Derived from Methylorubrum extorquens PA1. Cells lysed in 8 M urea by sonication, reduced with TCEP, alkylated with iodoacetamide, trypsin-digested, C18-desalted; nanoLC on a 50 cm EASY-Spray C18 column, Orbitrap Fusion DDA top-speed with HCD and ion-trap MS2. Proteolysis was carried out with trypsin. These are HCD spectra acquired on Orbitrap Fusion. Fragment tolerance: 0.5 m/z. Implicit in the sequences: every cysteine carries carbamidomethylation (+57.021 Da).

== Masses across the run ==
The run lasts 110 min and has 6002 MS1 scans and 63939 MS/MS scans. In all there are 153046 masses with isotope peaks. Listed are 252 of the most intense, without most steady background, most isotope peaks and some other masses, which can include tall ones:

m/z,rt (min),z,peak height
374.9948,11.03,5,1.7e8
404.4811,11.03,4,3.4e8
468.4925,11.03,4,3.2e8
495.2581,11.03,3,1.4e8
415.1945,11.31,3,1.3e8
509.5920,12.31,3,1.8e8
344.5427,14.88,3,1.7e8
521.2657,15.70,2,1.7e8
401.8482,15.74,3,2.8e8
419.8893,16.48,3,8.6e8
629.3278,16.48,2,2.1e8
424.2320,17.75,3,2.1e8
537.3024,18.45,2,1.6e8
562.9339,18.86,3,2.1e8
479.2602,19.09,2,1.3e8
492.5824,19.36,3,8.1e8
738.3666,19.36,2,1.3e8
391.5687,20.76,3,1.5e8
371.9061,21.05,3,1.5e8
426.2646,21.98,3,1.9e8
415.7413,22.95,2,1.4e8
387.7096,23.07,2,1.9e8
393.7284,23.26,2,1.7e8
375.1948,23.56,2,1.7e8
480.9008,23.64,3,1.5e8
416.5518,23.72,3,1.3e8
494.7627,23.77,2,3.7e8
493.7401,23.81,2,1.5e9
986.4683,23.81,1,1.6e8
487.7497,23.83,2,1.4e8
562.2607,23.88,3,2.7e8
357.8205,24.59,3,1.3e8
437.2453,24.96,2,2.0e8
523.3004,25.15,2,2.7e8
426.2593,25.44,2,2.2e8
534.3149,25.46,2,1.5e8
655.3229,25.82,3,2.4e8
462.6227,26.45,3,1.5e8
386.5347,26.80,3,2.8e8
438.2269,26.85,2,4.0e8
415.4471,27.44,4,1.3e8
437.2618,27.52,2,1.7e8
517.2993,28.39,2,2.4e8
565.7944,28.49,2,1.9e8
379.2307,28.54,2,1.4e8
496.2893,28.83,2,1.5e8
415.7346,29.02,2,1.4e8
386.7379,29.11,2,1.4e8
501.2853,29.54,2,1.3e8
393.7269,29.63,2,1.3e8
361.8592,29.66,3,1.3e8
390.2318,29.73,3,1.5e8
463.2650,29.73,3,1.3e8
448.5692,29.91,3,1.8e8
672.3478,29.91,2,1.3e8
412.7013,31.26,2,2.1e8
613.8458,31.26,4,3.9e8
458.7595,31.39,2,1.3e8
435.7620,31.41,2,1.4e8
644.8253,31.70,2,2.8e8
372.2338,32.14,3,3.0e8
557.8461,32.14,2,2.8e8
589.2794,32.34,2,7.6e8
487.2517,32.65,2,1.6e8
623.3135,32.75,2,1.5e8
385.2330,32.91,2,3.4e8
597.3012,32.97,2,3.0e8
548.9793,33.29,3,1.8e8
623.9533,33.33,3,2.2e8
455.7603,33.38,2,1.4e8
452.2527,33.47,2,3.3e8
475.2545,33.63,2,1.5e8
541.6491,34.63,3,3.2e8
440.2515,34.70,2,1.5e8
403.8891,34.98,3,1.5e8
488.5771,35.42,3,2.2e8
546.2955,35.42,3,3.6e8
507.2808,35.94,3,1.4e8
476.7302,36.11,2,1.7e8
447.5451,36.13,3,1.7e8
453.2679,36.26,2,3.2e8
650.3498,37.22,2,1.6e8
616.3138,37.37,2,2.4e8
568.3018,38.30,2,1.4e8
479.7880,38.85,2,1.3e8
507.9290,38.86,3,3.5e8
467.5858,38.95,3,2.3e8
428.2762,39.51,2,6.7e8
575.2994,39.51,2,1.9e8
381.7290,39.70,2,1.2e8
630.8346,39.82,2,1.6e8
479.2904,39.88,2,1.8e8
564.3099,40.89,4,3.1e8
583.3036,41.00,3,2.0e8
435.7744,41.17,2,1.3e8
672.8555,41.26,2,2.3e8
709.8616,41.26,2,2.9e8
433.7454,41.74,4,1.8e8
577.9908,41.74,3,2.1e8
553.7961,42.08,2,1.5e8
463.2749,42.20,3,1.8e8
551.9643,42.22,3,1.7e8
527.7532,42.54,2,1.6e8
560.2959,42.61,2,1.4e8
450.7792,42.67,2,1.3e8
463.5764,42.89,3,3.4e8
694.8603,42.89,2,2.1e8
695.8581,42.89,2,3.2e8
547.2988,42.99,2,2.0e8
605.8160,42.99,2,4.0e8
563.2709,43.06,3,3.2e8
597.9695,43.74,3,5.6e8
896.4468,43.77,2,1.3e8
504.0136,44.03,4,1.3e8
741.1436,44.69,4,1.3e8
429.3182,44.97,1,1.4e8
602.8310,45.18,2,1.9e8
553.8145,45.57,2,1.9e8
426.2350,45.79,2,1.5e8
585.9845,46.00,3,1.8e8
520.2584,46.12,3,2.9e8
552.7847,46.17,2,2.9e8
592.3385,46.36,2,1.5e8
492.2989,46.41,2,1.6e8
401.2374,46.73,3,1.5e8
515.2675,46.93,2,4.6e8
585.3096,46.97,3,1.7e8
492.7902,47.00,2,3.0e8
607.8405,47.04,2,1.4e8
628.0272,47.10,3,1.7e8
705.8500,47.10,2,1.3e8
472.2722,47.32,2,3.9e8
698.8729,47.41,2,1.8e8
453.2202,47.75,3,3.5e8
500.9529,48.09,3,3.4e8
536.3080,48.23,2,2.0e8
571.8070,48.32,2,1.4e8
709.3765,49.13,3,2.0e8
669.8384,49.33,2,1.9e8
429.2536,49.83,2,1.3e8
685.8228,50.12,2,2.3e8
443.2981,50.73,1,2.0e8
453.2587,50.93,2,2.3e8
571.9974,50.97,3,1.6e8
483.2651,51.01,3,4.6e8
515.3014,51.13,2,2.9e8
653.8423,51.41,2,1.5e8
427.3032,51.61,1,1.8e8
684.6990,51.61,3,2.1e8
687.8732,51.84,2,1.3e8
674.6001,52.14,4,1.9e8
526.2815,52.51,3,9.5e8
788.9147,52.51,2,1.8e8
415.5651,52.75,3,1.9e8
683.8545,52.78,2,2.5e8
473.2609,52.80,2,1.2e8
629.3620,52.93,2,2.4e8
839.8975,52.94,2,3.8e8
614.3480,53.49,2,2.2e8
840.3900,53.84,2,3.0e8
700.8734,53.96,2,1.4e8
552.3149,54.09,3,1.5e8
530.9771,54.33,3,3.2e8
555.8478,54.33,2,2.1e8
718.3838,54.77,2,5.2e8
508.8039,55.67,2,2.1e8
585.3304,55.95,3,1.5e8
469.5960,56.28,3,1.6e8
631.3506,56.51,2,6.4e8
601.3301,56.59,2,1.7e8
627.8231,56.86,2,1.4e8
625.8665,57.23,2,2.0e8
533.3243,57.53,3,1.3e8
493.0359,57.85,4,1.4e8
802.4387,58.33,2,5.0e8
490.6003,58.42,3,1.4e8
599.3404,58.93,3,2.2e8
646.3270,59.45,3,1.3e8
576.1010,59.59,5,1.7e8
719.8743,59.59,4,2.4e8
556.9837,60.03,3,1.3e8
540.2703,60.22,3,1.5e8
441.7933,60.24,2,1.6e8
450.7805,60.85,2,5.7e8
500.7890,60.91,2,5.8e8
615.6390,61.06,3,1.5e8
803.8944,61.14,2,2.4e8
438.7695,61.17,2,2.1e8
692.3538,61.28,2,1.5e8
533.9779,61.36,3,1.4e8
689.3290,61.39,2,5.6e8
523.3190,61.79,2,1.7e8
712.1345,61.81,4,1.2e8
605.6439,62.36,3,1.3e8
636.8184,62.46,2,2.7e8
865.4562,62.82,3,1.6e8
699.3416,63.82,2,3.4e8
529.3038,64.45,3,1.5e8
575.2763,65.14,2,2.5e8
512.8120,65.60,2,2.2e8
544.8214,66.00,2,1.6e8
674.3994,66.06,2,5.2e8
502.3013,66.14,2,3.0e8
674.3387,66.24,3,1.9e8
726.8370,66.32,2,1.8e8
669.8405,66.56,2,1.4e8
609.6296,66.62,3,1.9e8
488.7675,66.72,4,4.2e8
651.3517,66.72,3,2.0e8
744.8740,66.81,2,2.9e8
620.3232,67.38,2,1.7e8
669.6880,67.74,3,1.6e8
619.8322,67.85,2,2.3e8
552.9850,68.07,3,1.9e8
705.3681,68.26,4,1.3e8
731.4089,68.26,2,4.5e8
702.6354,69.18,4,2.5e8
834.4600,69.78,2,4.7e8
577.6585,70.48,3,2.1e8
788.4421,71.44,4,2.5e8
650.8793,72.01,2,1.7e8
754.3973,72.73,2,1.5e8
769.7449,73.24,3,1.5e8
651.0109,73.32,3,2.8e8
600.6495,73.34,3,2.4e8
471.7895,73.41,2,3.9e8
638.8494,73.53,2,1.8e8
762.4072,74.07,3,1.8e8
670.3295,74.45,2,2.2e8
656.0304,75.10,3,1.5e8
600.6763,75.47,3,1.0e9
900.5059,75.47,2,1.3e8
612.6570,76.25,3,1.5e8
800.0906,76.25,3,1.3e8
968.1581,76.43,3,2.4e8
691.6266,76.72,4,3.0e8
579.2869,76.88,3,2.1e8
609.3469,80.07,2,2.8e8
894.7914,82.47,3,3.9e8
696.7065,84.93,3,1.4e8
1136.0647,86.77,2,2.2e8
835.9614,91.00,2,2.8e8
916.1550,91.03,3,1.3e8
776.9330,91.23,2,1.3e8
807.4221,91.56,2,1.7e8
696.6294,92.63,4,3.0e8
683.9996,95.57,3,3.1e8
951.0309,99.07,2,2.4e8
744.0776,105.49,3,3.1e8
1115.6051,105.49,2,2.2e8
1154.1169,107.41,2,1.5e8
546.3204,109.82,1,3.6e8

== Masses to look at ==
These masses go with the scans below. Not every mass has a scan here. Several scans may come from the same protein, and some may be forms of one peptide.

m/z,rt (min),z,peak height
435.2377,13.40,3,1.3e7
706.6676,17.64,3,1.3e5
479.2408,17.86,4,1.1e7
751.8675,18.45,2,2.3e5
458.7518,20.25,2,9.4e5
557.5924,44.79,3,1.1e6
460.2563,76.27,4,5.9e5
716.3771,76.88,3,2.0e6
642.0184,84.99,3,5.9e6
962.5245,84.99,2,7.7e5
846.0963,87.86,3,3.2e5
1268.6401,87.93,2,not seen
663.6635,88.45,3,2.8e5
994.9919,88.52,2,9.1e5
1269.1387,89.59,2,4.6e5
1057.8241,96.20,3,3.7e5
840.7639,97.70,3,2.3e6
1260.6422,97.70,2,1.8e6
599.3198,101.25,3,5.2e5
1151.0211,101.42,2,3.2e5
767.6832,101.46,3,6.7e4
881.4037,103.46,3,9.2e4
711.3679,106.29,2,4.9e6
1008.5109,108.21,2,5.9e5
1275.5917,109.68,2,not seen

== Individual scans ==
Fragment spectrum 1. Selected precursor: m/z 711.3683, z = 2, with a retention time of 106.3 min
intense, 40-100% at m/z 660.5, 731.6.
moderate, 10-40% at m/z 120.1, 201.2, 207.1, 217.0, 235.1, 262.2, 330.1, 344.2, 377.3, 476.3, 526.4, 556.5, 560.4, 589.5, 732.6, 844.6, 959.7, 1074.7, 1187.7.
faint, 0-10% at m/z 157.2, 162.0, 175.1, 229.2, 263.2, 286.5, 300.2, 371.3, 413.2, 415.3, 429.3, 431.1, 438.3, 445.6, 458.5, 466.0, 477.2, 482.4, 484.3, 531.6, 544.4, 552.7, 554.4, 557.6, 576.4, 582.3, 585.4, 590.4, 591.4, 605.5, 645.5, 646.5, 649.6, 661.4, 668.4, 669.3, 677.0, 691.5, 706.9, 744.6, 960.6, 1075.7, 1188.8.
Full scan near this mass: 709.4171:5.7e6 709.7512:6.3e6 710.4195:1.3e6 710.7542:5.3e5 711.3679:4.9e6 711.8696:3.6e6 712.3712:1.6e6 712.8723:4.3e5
Hits:
  FSLDDLAALVDSR (confidence 99%)
Source protein: Phosphoribosyl-ATP pyrophosphatase (hisE, A0A2N9ARZ1, Methylorubrum extorquens)
Marked peaks:
| m/z | ion |
|---|---|
| 262.2 | y2 |
| 377.3 | y3 |
| 476.3 | y4 |
| 589.5 | y5 |
| 660.5 | y6 |
| 731.6 | y7 |
| 844.6 | y8 |
| 959.7 | y9 |
| 1074.7 | y10 |
| 1187.7 | y11 |
| 235.1 | b2 |
| 691.5 | b6 |
| 157.2 | y1-H2O |
| 560.4 | b5-H2O |
| 744.6 | b7-H2O |
| 207.1 | a2 |
| 477.2 | y4 M+1 |
| 590.4 | y5 M+1 |
| 661.4 | y6 M+1 |
| 732.6 | y7 M+1 |
| 960.6 | y9 M+1 |
| 1075.7 | y10 M+1 |
| 1188.8 | y11 M+1 |

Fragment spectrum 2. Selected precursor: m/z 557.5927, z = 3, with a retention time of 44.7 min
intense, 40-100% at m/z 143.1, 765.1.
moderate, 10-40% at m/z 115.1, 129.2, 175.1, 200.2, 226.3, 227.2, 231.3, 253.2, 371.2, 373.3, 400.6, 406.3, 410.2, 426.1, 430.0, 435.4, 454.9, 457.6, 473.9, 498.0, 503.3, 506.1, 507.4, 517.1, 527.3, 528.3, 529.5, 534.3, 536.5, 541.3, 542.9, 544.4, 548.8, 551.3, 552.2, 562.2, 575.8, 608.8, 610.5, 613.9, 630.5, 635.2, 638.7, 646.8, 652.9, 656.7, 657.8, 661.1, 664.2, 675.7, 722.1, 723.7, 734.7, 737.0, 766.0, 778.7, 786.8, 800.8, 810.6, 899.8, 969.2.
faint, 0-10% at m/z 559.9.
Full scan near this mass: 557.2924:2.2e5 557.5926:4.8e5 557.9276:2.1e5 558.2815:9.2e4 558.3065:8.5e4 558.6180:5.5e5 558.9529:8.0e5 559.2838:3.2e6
Hits: not identified

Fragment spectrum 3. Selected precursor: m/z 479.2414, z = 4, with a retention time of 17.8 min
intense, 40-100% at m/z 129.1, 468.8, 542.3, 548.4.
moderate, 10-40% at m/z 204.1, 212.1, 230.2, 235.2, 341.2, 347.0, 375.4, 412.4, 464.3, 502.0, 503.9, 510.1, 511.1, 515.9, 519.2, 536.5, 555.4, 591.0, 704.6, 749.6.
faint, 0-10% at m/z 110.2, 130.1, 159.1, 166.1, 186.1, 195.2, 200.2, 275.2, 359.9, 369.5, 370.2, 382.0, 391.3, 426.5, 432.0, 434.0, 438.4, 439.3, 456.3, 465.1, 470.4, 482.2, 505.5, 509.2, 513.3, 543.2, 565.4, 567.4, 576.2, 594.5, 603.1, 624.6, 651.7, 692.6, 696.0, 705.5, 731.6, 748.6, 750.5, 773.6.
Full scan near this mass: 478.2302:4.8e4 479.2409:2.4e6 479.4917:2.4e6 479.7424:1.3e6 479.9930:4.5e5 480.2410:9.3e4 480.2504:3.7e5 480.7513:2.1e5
Hits: none found

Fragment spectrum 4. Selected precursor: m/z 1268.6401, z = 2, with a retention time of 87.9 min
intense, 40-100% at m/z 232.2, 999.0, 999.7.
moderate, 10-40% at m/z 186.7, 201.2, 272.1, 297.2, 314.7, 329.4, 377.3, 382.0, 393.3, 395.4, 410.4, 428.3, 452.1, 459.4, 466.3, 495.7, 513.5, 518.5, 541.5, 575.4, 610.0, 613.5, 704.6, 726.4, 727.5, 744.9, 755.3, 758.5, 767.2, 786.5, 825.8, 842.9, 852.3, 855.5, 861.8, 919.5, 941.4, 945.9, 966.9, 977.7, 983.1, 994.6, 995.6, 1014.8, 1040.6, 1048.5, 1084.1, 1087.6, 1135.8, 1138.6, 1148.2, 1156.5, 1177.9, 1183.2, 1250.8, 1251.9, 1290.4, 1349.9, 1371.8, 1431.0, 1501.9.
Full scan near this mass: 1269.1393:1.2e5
Hits:
  LISAGVPMNQM[+15.9949]QPLGQELFAYGR (confidence 65%)
  LISAGVPM[+15.9949]NQMQPLGQELFAYGR (confidence 30%)
Source protein: DUF2267 domain-containing protein (KEC54_25415, A0A1P8QNE7, Methylorubrum extorquens)
Marked peaks (best match):
| m/z | ion |
|---|---|
| 232.2 | y2 |
| 395.4 | y3 |
| 466.3 | y4 |
| 613.5 | y5 |
| 726.4 | y6 |
| 855.5 | y7 |
| 1040.6 | y9 |
| 1250.8 | y11 |
| 541.5 | b6 |
| 377.3 | y3-H2O |
| 994.6 | b10-NH3 |
| 513.5 | a6 |
| 1251.9 | y11 M+1 |

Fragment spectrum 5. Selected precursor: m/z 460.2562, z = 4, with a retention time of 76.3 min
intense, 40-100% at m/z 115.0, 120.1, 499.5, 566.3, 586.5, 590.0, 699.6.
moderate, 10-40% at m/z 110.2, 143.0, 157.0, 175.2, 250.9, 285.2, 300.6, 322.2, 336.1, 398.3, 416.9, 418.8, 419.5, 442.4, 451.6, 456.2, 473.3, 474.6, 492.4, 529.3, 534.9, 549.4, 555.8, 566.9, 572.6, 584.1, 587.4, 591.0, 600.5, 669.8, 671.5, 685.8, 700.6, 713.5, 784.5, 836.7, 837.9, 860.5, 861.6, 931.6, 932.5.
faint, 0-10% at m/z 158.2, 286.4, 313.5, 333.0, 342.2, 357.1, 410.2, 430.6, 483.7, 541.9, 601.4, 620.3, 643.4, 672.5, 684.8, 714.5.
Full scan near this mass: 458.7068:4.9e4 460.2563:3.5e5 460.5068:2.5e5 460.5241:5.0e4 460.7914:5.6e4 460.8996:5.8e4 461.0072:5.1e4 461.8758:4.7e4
Hits:
  AAGRDEAALFHLLNLAR (confidence 99%)
Source protein: Chromosomal replication initiator protein DnaA domain-containing protein (KEC54_11790, A0AAX3WMV5, Methylorubrum extorquens)
Marked peaks:
| m/z | ion |
|---|---|
| 175.2 | y1 |
| 473.3 | y4 |
| 586.5 | y5 |
| 699.6 | y6 |
| 836.7 | y7 |
| 492.4 | y8^2 |
| 620.3 | y11^2 |
| 684.8 | y12^2 |
| 566.3 | y15^3 |
| 590.0 | y16^3 |
| 143.0 | b2 |
| 600.5 | b6 |
| 671.5 | b7 |
| 115.0 | a2 |
| 110.2 | imm H |
| 120.1 | imm F |
| 587.4 | y5 M+1 |
| 601.4 | b6 M+1 |
| 672.5 | b7 M+1 |
| 700.6 | y6 M+1 |
| 837.9 | y7 M+1 |

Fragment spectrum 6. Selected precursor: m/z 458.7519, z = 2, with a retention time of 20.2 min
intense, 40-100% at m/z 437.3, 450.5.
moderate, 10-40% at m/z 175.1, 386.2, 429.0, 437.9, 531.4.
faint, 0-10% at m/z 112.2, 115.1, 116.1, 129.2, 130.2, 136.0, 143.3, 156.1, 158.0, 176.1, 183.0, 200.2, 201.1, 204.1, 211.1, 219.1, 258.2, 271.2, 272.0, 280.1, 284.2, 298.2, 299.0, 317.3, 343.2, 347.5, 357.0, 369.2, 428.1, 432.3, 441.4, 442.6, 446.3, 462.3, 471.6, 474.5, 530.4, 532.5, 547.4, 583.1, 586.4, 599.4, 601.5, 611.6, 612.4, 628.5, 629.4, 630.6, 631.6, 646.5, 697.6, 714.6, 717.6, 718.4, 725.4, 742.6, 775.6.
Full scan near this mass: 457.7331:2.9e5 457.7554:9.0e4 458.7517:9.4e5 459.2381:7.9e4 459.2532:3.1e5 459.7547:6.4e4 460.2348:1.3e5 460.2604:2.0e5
Hits:
  AQADSLRR (confidence 95%)
Source protein: Potassium-transporting ATPase ATP-binding subunit (kdpB, A0A1S1P1T6, Methylorubrum extorquens)
Marked peaks:
| m/z | ion |
|---|---|
| 175.1 | y1 |
| 531.4 | y4 |
| 646.5 | y5 |
| 717.6 | y6 |
| 200.2 | b2 |
| 271.2 | b3 |
| 386.2 | b4 |
| 586.4 | b6 |
| 742.6 | b7 |
| 628.5 | y5-H2O |
| 629.4 | y5-NH3 |
| 369.2 | b4-NH3 |
| 725.4 | b7-NH3 |
| 532.5 | y4 M+1 |
| 630.6 | y5-NH3 M+1 |
| 718.4 | y6 M+1 |

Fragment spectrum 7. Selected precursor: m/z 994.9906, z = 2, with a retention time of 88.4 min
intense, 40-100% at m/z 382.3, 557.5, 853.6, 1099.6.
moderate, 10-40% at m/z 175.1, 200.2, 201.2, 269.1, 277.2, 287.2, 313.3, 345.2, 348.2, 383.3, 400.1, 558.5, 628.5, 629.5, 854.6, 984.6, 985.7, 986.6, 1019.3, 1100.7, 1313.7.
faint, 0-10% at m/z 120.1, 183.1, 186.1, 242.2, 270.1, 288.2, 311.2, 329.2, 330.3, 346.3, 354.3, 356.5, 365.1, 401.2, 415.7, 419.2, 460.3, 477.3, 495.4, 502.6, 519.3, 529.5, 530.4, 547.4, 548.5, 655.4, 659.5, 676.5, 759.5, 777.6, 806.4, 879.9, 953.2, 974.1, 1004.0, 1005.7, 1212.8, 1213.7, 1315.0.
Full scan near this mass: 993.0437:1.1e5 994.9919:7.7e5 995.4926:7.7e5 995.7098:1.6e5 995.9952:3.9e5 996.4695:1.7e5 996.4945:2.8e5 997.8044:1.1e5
Hits:
  AQSLFETLDMPQAPDGLR (confidence 99%)
Source protein: Uncharacterized protein (TK0001_5928, A0A2N9AYT4, Methylorubrum extorquens)
Marked peaks:
| m/z | ion |
|---|---|
| 175.1 | y1 |
| 345.2 | y3 |
| 460.3 | y4 |
| 557.5 | y5 |
| 628.5 | y6 |
| 853.6 | y8 |
| 984.6 | y9 |
| 1099.6 | y10 |
| 1212.8 | y11 |
| 1313.7 | y12 |
| 200.2 | b2 |
| 287.2 | b3 |
| 547.4 | b5 |
| 676.5 | b6 |
| 777.6 | b7 |
| 1005.7 | b9 |
| 183.1 | b2-NH3 |
| 382.3 | b4-H2O |
| 529.5 | b5-H2O |
| 530.4 | b5-NH3 |
| 659.5 | b6-NH3 |
| 759.5 | b7-H2O |
| 519.3 | a5 |
| 120.1 | imm F |
| 558.5 | y5 M+1 |
| 629.5 | y6 M+1 |
| 854.6 | y8 M+1 |
| 985.7 | y9 M+1 |
| 1100.7 | y10 M+1 |

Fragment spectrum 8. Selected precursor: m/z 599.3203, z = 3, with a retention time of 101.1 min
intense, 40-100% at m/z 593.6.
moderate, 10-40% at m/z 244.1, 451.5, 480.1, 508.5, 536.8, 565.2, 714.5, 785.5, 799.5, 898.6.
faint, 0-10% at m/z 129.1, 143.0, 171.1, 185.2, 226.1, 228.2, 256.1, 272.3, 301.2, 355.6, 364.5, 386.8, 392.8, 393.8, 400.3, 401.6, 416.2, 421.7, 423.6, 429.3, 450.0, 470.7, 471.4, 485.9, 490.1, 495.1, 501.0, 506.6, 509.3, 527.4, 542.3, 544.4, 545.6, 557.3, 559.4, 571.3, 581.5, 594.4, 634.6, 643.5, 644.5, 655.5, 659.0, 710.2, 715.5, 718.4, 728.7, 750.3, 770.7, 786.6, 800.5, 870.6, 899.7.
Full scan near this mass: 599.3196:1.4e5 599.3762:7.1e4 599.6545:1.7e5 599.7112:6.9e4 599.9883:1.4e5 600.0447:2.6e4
Hits:
  LGEEAVEAVIAAVQGDPK (confidence 99%)
Source protein: Phosphoribosyl-ATP pyrophosphatase (hisE, A0A2N9ARZ1, Methylorubrum extorquens)
Marked peaks:
| m/z | ion |
|---|---|
| 244.1 | y2 |
| 416.2 | y4 |
| 544.4 | y5 |
| 643.5 | y6 |
| 714.5 | y7 |
| 785.5 | y8 |
| 429.3 | b4 |
| 799.5 | b8 |
| 400.3 | b8^2 |
| 527.4 | y5-NH3 |
| 272.3 | a3 |
| 898.6 | y9 or b9 |
| 593.6 | precursor-H2O^3 |
| 644.5 | y6 M+1 |
| 715.5 | y7 M+1 |
| 786.6 | y8 M+1 |
| 800.5 | b8 M+1 |

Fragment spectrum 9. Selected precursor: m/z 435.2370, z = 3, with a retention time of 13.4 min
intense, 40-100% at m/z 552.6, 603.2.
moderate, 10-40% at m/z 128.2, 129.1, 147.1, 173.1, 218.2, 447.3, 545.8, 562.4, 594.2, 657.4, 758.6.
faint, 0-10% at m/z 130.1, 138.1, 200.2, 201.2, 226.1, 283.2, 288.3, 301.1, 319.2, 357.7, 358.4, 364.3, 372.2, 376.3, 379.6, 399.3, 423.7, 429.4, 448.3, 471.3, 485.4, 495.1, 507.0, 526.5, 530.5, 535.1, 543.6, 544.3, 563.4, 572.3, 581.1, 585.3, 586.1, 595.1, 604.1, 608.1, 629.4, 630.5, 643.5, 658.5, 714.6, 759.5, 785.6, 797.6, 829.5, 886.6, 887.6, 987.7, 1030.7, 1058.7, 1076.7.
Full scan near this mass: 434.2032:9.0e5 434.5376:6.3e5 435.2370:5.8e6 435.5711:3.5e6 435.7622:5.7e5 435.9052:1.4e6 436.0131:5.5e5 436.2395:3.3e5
Hits:
  VTNRTGLDAGTAK (confidence 99%)
Source protein: DUF2267 domain-containing protein (KEC54_25415, A0A1P8QNE7, Methylorubrum extorquens)
Marked peaks:
| m/z | ion |
|---|---|
| 147.1 | y1 |
| 218.2 | y2 |
| 319.2 | y3 |
| 376.3 | y4 |
| 447.3 | y5 |
| 562.4 | y6 |
| 552.6 | y11^2 |
| 603.2 | y12^2 |
| 471.3 | b4 |
| 572.3 | b5 |
| 629.4 | b6 |
| 129.1 | y1-H2O |
| 200.2 | y2-H2O |
| 657.4 | y7-H2O |
| 357.7 | y8-H2O^2 |
| 448.3 | y5 M+1 |
| 563.4 | y6 M+1 |
| 630.5 | b6 M+1 |
| 658.5 | y7-H2O M+1 |

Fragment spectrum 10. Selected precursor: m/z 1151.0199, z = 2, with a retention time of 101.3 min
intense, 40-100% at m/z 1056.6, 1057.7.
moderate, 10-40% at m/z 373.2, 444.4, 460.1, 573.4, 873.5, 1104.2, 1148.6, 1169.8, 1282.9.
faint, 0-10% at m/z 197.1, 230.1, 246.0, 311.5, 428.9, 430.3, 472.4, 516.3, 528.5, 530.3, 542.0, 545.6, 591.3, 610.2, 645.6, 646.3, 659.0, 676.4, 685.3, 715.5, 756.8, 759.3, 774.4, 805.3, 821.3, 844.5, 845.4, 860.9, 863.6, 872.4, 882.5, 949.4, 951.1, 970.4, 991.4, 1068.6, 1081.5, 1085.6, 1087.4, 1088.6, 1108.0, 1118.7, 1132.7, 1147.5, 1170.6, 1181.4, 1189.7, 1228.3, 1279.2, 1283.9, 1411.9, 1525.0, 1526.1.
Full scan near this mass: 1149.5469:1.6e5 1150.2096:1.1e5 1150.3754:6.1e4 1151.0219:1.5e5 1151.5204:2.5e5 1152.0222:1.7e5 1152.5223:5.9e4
Hits:
  MNDDDWLELIPDEAAEAPTR (confidence 99%)
Source protein: histidine kinase (KEC54_12050, A0AAX3WRI2, Methylorubrum extorquens)
Marked peaks:
| m/z | ion |
|---|---|
| 373.2 | y3 |
| 444.4 | y4 |
| 573.4 | y5 |
| 715.5 | y7 |
| 844.5 | y8 |
| 1056.6 | y10 |
| 1169.8 | y11 |
| 1282.9 | y12 |
| 1411.9 | y13 |
| 1525.0 | y14 |
| 1085.6 | y19^2 |
| 246.0 | b2 |
| 591.3 | b5 |
| 759.3 | b6-H2O |
| 872.4 | b7-H2O |
| 873.5 | b7-NH3 |
| 991.4 | a8 |
| 845.4 | y8 M+1 |
| 1057.7 | y10 M+1 |
| 1170.6 | y11 M+1 |
| 1283.9 | y12 M+1 |

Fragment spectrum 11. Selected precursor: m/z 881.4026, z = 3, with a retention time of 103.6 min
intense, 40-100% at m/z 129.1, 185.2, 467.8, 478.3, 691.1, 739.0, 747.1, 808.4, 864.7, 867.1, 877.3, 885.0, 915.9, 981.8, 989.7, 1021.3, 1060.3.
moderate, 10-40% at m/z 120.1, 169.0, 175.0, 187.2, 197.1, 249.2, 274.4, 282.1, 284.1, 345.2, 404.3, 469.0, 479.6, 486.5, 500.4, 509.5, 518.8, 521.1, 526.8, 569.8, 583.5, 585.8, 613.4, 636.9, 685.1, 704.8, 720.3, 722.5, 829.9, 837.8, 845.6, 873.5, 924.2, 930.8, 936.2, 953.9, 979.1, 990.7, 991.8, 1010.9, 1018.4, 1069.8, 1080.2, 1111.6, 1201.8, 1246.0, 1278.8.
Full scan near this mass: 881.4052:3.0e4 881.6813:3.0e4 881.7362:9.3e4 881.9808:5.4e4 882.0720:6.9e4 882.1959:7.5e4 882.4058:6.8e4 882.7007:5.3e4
Hits: unidentified

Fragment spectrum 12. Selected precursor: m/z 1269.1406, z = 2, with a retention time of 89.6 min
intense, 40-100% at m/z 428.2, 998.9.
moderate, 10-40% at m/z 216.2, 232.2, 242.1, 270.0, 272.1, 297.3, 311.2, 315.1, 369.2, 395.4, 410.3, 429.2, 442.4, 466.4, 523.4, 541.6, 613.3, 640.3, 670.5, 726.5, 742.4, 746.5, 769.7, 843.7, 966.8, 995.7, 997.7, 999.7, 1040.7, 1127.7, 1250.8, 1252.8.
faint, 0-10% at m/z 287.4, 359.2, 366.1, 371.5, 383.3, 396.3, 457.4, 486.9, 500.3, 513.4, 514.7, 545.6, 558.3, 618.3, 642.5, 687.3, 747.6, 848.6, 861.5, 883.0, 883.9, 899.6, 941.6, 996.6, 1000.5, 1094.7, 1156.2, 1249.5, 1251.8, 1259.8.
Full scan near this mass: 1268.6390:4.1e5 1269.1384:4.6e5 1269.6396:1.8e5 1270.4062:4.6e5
Hits:
  LISAGVPMNQM[+15.9949]QPLGQELFAYGR picked at isotope +1 (confidence 50%)
  LISAGVPM[+15.9949]NQMQPLGQELFAYGR picked at isotope +1 (confidence 45%)
Source protein: DUF2267 domain-containing protein (KEC54_25415, A0A1P8QNE7, Methylorubrum extorquens)
Marked peaks (best match):
| m/z | ion |
|---|---|
| 232.2 | y2 |
| 395.4 | y3 |
| 466.4 | y4 |
| 726.5 | y6 |
| 1040.7 | y9 |
| 1250.8 | y11 |
| 998.9 | y17^2 |
| 442.4 | b5 |
| 541.6 | b6 |
| 769.7 | b8 |
| 523.4 | b6-H2O |
| 513.4 | a6 |
| 1259.8 | precursor-H2O^2 |
| 396.3 | y3 M+1 |
| 1251.8 | y11 M+1 |

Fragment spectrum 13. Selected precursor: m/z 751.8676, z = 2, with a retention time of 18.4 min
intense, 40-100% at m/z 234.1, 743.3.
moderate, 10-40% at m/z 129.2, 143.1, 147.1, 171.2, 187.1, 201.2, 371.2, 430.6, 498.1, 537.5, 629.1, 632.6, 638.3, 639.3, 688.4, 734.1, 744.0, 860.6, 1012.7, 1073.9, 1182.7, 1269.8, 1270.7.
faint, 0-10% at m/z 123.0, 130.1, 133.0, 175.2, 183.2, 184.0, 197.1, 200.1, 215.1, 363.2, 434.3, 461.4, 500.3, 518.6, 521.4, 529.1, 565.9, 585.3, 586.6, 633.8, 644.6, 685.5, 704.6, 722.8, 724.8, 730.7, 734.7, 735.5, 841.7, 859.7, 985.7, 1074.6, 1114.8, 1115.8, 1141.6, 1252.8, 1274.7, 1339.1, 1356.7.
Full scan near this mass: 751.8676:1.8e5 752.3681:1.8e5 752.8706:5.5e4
Hits:
  EVCEANRPLAESK (confidence 99%)
Source protein: histidine kinase (KEC54_12050, A0AAX3WRI2, Methylorubrum extorquens)
Marked peaks:
| m/z | ion |
|---|---|
| 147.1 | y1 |
| 234.1 | y2 |
| 363.2 | y3 |
| 434.3 | y4 |
| 985.7 | y9 |
| 1114.8 | y10 |
| 1274.7 | y11 |
| 1269.8 | b11 |
| 129.2 | y1-H2O |
| 371.2 | b3-H2O |
| 500.3 | b4-H2O |
| 201.2 | a2 |
| 743.3 | precursor-H2O^2 |
| 1270.7 | b11 M+1 |

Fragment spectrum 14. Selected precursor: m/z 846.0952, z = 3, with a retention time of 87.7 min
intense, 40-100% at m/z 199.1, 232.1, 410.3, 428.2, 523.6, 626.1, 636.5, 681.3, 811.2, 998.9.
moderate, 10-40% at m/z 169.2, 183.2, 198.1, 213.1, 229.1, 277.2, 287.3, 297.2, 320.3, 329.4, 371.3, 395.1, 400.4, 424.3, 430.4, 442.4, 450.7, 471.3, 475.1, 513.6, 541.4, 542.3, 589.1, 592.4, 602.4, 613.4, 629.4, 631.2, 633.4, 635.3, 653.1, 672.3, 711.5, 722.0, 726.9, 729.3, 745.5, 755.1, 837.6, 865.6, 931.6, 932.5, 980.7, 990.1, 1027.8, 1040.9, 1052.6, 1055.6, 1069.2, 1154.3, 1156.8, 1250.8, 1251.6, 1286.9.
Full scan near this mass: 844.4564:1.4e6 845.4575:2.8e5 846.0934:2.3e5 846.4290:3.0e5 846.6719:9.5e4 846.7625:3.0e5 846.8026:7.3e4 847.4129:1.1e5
Hits:
  LISAGVPM[+15.9949]NQMQPLGQELFAYGR (confidence 60%)
  LISAGVPMNQM[+15.9949]QPLGQELFAYGR (confidence 30%)
Source protein: DUF2267 domain-containing protein (KEC54_25415, A0A1P8QNE7, Methylorubrum extorquens)
Marked peaks (best match):
| m/z | ion |
|---|---|
| 232.1 | y2 |
| 395.1 | y3 |
| 613.4 | y5 |
| 1250.8 | y11 |
| 626.1 | y11^2 |
| 998.9 | y17^2 |
| 442.4 | b5 |
| 541.4 | b6 |
| 1286.9 | b12 |
| 424.3 | b5-H2O |
| 199.1 | a2 |
| 1251.6 | y11 M+1 |

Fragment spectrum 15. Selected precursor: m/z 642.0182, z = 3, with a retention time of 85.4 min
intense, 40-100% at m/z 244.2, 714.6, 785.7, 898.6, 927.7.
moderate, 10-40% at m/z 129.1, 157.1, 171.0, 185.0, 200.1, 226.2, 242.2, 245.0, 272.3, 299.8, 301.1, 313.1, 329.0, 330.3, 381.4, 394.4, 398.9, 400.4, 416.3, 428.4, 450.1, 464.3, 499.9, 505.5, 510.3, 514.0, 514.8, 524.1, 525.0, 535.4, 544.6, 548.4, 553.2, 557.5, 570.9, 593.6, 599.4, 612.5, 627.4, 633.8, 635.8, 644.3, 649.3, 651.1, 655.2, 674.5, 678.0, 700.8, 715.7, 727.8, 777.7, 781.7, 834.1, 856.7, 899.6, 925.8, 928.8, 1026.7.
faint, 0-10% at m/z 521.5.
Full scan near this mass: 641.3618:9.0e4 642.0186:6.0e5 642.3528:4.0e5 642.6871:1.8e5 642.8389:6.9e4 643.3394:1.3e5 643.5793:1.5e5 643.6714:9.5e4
Against scan 8, the neutral mass is about 128.09 Da heavier. Recurring here: that scan's y2, y4, y5, y7 and y8. Moved by the same mass, divided by the ion's charge: that scan's b4 to 557.5 (b5 here), b8 to 927.7 (b9 here), b8^2 to 464.3 (b9^2 here).
Hits:
  KLGEEAVEAVIAAVQGDPK (confidence 99%)
Source protein: Phosphoribosyl-ATP pyrophosphatase (hisE, A0A2N9ARZ1, Methylorubrum extorquens)
Marked peaks:
| m/z | ion |
|---|---|
| 244.2 | y2 |
| 416.3 | y4 |
| 544.6 | y5 |
| 714.6 | y7 |
| 785.7 | y8 |
| 450.1 | y9^2 |
| 599.4 | y12^2 |
| 649.3 | y13^2 |
| 242.2 | b2 |
| 428.4 | b4 |
| 557.5 | b5 |
| 856.7 | b8 |
| 927.7 | b9 |
| 464.3 | b9^2 |
| 1026.7 | b10 |
| 514.0 | b10^2 |
| 898.6 | y9 or y18^2 |
| 715.7 | y7 M+1 |
| 928.8 | b9 M+1 |

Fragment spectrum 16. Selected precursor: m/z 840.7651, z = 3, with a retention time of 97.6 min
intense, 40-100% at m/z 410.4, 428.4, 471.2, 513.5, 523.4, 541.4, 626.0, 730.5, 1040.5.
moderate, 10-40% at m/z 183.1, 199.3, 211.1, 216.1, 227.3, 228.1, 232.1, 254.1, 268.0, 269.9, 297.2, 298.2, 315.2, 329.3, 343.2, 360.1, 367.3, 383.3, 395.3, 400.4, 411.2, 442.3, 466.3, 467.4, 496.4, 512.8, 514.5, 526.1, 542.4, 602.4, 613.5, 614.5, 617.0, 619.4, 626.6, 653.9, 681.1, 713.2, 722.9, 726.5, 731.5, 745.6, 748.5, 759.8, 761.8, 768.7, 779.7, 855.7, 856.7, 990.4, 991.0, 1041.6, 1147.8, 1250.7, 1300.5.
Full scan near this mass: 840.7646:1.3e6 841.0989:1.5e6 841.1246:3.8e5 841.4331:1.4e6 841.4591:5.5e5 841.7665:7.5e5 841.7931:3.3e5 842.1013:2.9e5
Hits:
  LISAGVPMNQMQPLGQELFAYGR (confidence 99%)
Source protein: DUF2267 domain-containing protein (KEC54_25415, A0A1P8QNE7, Methylorubrum extorquens)
Marked peaks:
| m/z | ion |
|---|---|
| 232.1 | y2 |
| 395.3 | y3 |
| 466.3 | y4 |
| 613.5 | y5 |
| 726.5 | y6 |
| 428.4 | y7^2 |
| 1040.5 | y9 |
| 1250.7 | y11 |
| 626.0 | y11^2 |
| 1147.8 | y21^2 |
| 227.3 | b2 |
| 442.3 | b5 |
| 541.4 | b6 |
| 681.1 | y12-H2O^2 |
| 367.3 | b4-H2O |
| 523.4 | b6-H2O |
| 199.3 | a2 |
| 467.4 | y4 M+1 |
| 542.4 | b6 M+1 |
| 1041.6 | y9 M+1 |

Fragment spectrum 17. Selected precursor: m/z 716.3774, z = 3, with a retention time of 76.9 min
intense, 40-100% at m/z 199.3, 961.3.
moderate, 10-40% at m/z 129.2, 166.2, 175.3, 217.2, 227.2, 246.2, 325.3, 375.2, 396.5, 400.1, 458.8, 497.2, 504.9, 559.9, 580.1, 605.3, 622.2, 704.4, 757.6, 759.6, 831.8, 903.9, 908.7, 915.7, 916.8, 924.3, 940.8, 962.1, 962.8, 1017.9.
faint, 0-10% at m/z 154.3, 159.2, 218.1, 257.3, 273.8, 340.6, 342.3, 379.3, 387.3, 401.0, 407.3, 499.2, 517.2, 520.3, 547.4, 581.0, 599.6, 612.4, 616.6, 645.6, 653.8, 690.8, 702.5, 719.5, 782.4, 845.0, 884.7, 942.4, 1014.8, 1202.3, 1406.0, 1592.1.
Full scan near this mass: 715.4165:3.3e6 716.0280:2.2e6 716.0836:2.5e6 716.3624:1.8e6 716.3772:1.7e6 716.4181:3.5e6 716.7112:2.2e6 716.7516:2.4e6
Hits:
  ILDGSGAEVFSWKPVTAVDR (confidence 90%)
Source protein: Uncharacterized protein (TK0001_5928, A0A2N9AYT4, Methylorubrum extorquens)
Marked peaks:
| m/z | ion |
|---|---|
| 175.3 | y1 |
| 757.6 | y7 |
| 379.3 | y7^2 |
| 580.1 | y10^2 |
| 387.3 | y10^3 |
| 653.8 | y11^2 |
| 831.8 | y15^2 |
| 903.9 | y17^2 |
| 961.3 | y18^2 |
| 1017.9 | y19^2 |
| 227.2 | b2 |
| 342.3 | b3 |
| 199.3 | a2 |
| 159.2 | imm W |

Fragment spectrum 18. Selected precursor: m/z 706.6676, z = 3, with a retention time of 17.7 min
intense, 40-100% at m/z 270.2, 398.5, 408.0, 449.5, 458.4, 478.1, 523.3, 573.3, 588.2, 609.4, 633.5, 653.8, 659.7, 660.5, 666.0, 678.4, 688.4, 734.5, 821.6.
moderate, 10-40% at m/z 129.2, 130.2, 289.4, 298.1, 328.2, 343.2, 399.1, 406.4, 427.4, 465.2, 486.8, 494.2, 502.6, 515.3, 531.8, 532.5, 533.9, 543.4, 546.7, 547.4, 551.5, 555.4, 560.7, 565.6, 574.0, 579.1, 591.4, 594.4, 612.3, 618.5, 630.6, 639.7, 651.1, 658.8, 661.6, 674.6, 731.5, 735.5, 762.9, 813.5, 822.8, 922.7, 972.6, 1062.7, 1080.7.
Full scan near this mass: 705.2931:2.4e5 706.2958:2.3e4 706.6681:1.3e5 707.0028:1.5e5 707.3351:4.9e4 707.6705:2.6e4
Hits: none found

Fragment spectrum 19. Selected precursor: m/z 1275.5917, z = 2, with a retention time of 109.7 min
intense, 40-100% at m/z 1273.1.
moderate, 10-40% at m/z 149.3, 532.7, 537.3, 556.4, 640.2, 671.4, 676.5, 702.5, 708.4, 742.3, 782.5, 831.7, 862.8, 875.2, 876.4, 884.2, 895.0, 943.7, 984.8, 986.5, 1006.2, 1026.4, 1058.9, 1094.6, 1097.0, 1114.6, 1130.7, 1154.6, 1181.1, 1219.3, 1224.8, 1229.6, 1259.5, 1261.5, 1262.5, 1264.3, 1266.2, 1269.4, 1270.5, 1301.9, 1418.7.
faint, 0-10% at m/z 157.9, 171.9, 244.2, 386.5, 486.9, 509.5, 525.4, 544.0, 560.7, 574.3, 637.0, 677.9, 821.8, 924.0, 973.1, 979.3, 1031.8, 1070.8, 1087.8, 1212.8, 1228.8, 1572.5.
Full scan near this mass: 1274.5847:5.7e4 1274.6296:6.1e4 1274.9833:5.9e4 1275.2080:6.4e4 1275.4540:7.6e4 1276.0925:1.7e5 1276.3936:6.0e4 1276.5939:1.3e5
Hits: no confident match

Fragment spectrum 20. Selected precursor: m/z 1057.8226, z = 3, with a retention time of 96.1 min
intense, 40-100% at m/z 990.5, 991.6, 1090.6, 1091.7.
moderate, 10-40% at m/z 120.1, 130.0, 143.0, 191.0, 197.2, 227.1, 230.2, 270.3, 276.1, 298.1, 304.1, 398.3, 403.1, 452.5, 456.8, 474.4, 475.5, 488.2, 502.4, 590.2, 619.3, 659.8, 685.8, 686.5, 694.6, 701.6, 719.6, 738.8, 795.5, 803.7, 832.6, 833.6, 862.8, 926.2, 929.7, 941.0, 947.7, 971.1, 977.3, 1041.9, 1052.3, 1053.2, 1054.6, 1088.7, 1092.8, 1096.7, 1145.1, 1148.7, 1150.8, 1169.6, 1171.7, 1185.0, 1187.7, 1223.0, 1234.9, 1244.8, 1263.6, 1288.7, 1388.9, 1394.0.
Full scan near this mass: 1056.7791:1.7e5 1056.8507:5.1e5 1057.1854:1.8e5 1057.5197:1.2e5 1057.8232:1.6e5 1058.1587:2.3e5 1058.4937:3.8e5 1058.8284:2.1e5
Hits: no reliable match

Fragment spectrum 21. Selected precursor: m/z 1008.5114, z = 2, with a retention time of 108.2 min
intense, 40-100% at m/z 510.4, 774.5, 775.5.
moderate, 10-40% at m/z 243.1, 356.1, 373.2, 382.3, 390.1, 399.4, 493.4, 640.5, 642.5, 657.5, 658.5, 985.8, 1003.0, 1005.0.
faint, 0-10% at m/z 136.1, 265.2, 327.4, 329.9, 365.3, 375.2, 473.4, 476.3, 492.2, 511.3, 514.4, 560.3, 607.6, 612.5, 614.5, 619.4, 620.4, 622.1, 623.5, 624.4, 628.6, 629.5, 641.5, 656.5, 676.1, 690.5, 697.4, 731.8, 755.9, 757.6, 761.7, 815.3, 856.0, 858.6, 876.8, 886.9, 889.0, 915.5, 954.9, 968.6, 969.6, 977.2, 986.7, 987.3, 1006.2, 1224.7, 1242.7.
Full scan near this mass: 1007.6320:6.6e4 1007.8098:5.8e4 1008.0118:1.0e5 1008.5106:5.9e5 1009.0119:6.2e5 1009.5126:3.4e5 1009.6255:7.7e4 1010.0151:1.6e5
Hits:
  AGEDVM[+15.9949]GPIVGSIPGLNQFV (confidence 90%)
Source protein: DUF2267 domain-containing protein (KEC54_25415, A0A1P8QNE7, Methylorubrum extorquens)
Marked peaks:
| m/z | ion |
|---|---|
| 265.2 | y2 |
| 774.5 | y7 |
| 373.2 | b4 |
| 619.4 | b6 |
| 676.1 | b7 |
| 985.8 | b10 |
| 1242.7 | b13 |
| 375.2 | y3-H2O |
| 757.6 | y7-NH3 |
| 1224.7 | b13-H2O |
| 858.6 | a9 |
| 775.5 | y7 M+1 |
| 986.7 | b10 M+1 |

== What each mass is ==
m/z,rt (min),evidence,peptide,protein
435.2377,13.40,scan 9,VTNRTGLDAGTAK,DUF2267 domain-containing protein (A0A1P8QNE7)
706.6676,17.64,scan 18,not assigned,-
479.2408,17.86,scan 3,not assigned,-
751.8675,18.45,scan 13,EVCEANRPLAESK,histidine kinase (A0AAX3WRI2)
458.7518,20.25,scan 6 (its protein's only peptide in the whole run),AQADSLRR,kdpB (rests on one peptide)
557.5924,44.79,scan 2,not assigned,-
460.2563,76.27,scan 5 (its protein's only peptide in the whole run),AAGRDEAALFHLLNLAR,Chromosomal replication initiator protein DnaA domain-containing protein (A0AAX3WMV5) (rests on one peptide)
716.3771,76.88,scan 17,ILDGSGAEVFSWKPVTAVDR,Uncharacterized protein (A0A2N9AYT4)
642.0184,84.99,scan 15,KLGEEAVEAVIAAVQGDPK,hisE
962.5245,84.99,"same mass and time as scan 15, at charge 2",KLGEEAVEAVIAAVQGDPK,hisE
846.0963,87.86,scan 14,LISAGVPM[+15.9949]NQMQPLGQELFAYGR (site uncertain),DUF2267 domain-containing protein (A0A1P8QNE7)
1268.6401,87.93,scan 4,LISAGVPMNQM[+15.9949]QPLGQELFAYGR (site uncertain),DUF2267 domain-containing protein (A0A1P8QNE7)
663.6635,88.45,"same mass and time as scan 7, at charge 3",AQSLFETLDMPQAPDGLR,Uncharacterized protein (A0A2N9AYT4)
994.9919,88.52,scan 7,AQSLFETLDMPQAPDGLR,Uncharacterized protein (A0A2N9AYT4)
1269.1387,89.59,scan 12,LISAGVPMNQM[+15.9949]QPLGQELFAYGR picked at isotope +1 (site uncertain),DUF2267 domain-containing protein (A0A1P8QNE7)
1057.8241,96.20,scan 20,not assigned,-
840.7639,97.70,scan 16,LISAGVPMNQMQPLGQELFAYGR,DUF2267 domain-containing protein (A0A1P8QNE7)
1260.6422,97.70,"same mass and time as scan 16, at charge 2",LISAGVPMNQMQPLGQELFAYGR,DUF2267 domain-containing protein (A0A1P8QNE7)
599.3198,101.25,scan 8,LGEEAVEAVIAAVQGDPK,hisE
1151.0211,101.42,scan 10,MNDDDWLELIPDEAAEAPTR,histidine kinase (A0AAX3WRI2)
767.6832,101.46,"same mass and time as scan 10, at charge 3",MNDDDWLELIPDEAAEAPTR,histidine kinase (A0AAX3WRI2)
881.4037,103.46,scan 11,not assigned,-
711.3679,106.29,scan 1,FSLDDLAALVDSR,hisE
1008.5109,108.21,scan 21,AGEDVM[+15.9949]GPIVGSIPGLNQFV,DUF2267 domain-containing protein (A0A1P8QNE7)
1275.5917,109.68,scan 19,not assigned,-

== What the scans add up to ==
- Scans 1, 8 and 15: 3 peptides of Phosphoribosyl-ATP pyrophosphatase (hisE, A0A2N9ARZ1, Methylorubrum extorquens). These scans cover residues 13-25 and 49-67 of its 116 residues.
- Scans 4, 9, 12, 14, 16 and 21: 3 peptides of DUF2267 domain-containing protein (KEC54_25415, A0A1P8QNE7, Methylorubrum extorquens). These scans cover residues 8-20, 84-106 and 109-128 of its 128 residues.
- Scans 7 and 17: 2 peptides of Uncharacterized protein (TK0001_5928, A0A2N9AYT4, Methylorubrum extorquens). These scans cover residues 97-134 of its 134 residues.
- Scans 10 and 13: 2 peptides of histidine kinase (KEC54_12050, A0AAX3WRI2, Methylorubrum extorquens). These scans cover residues 14-33 and 461-473 of its 606 residues.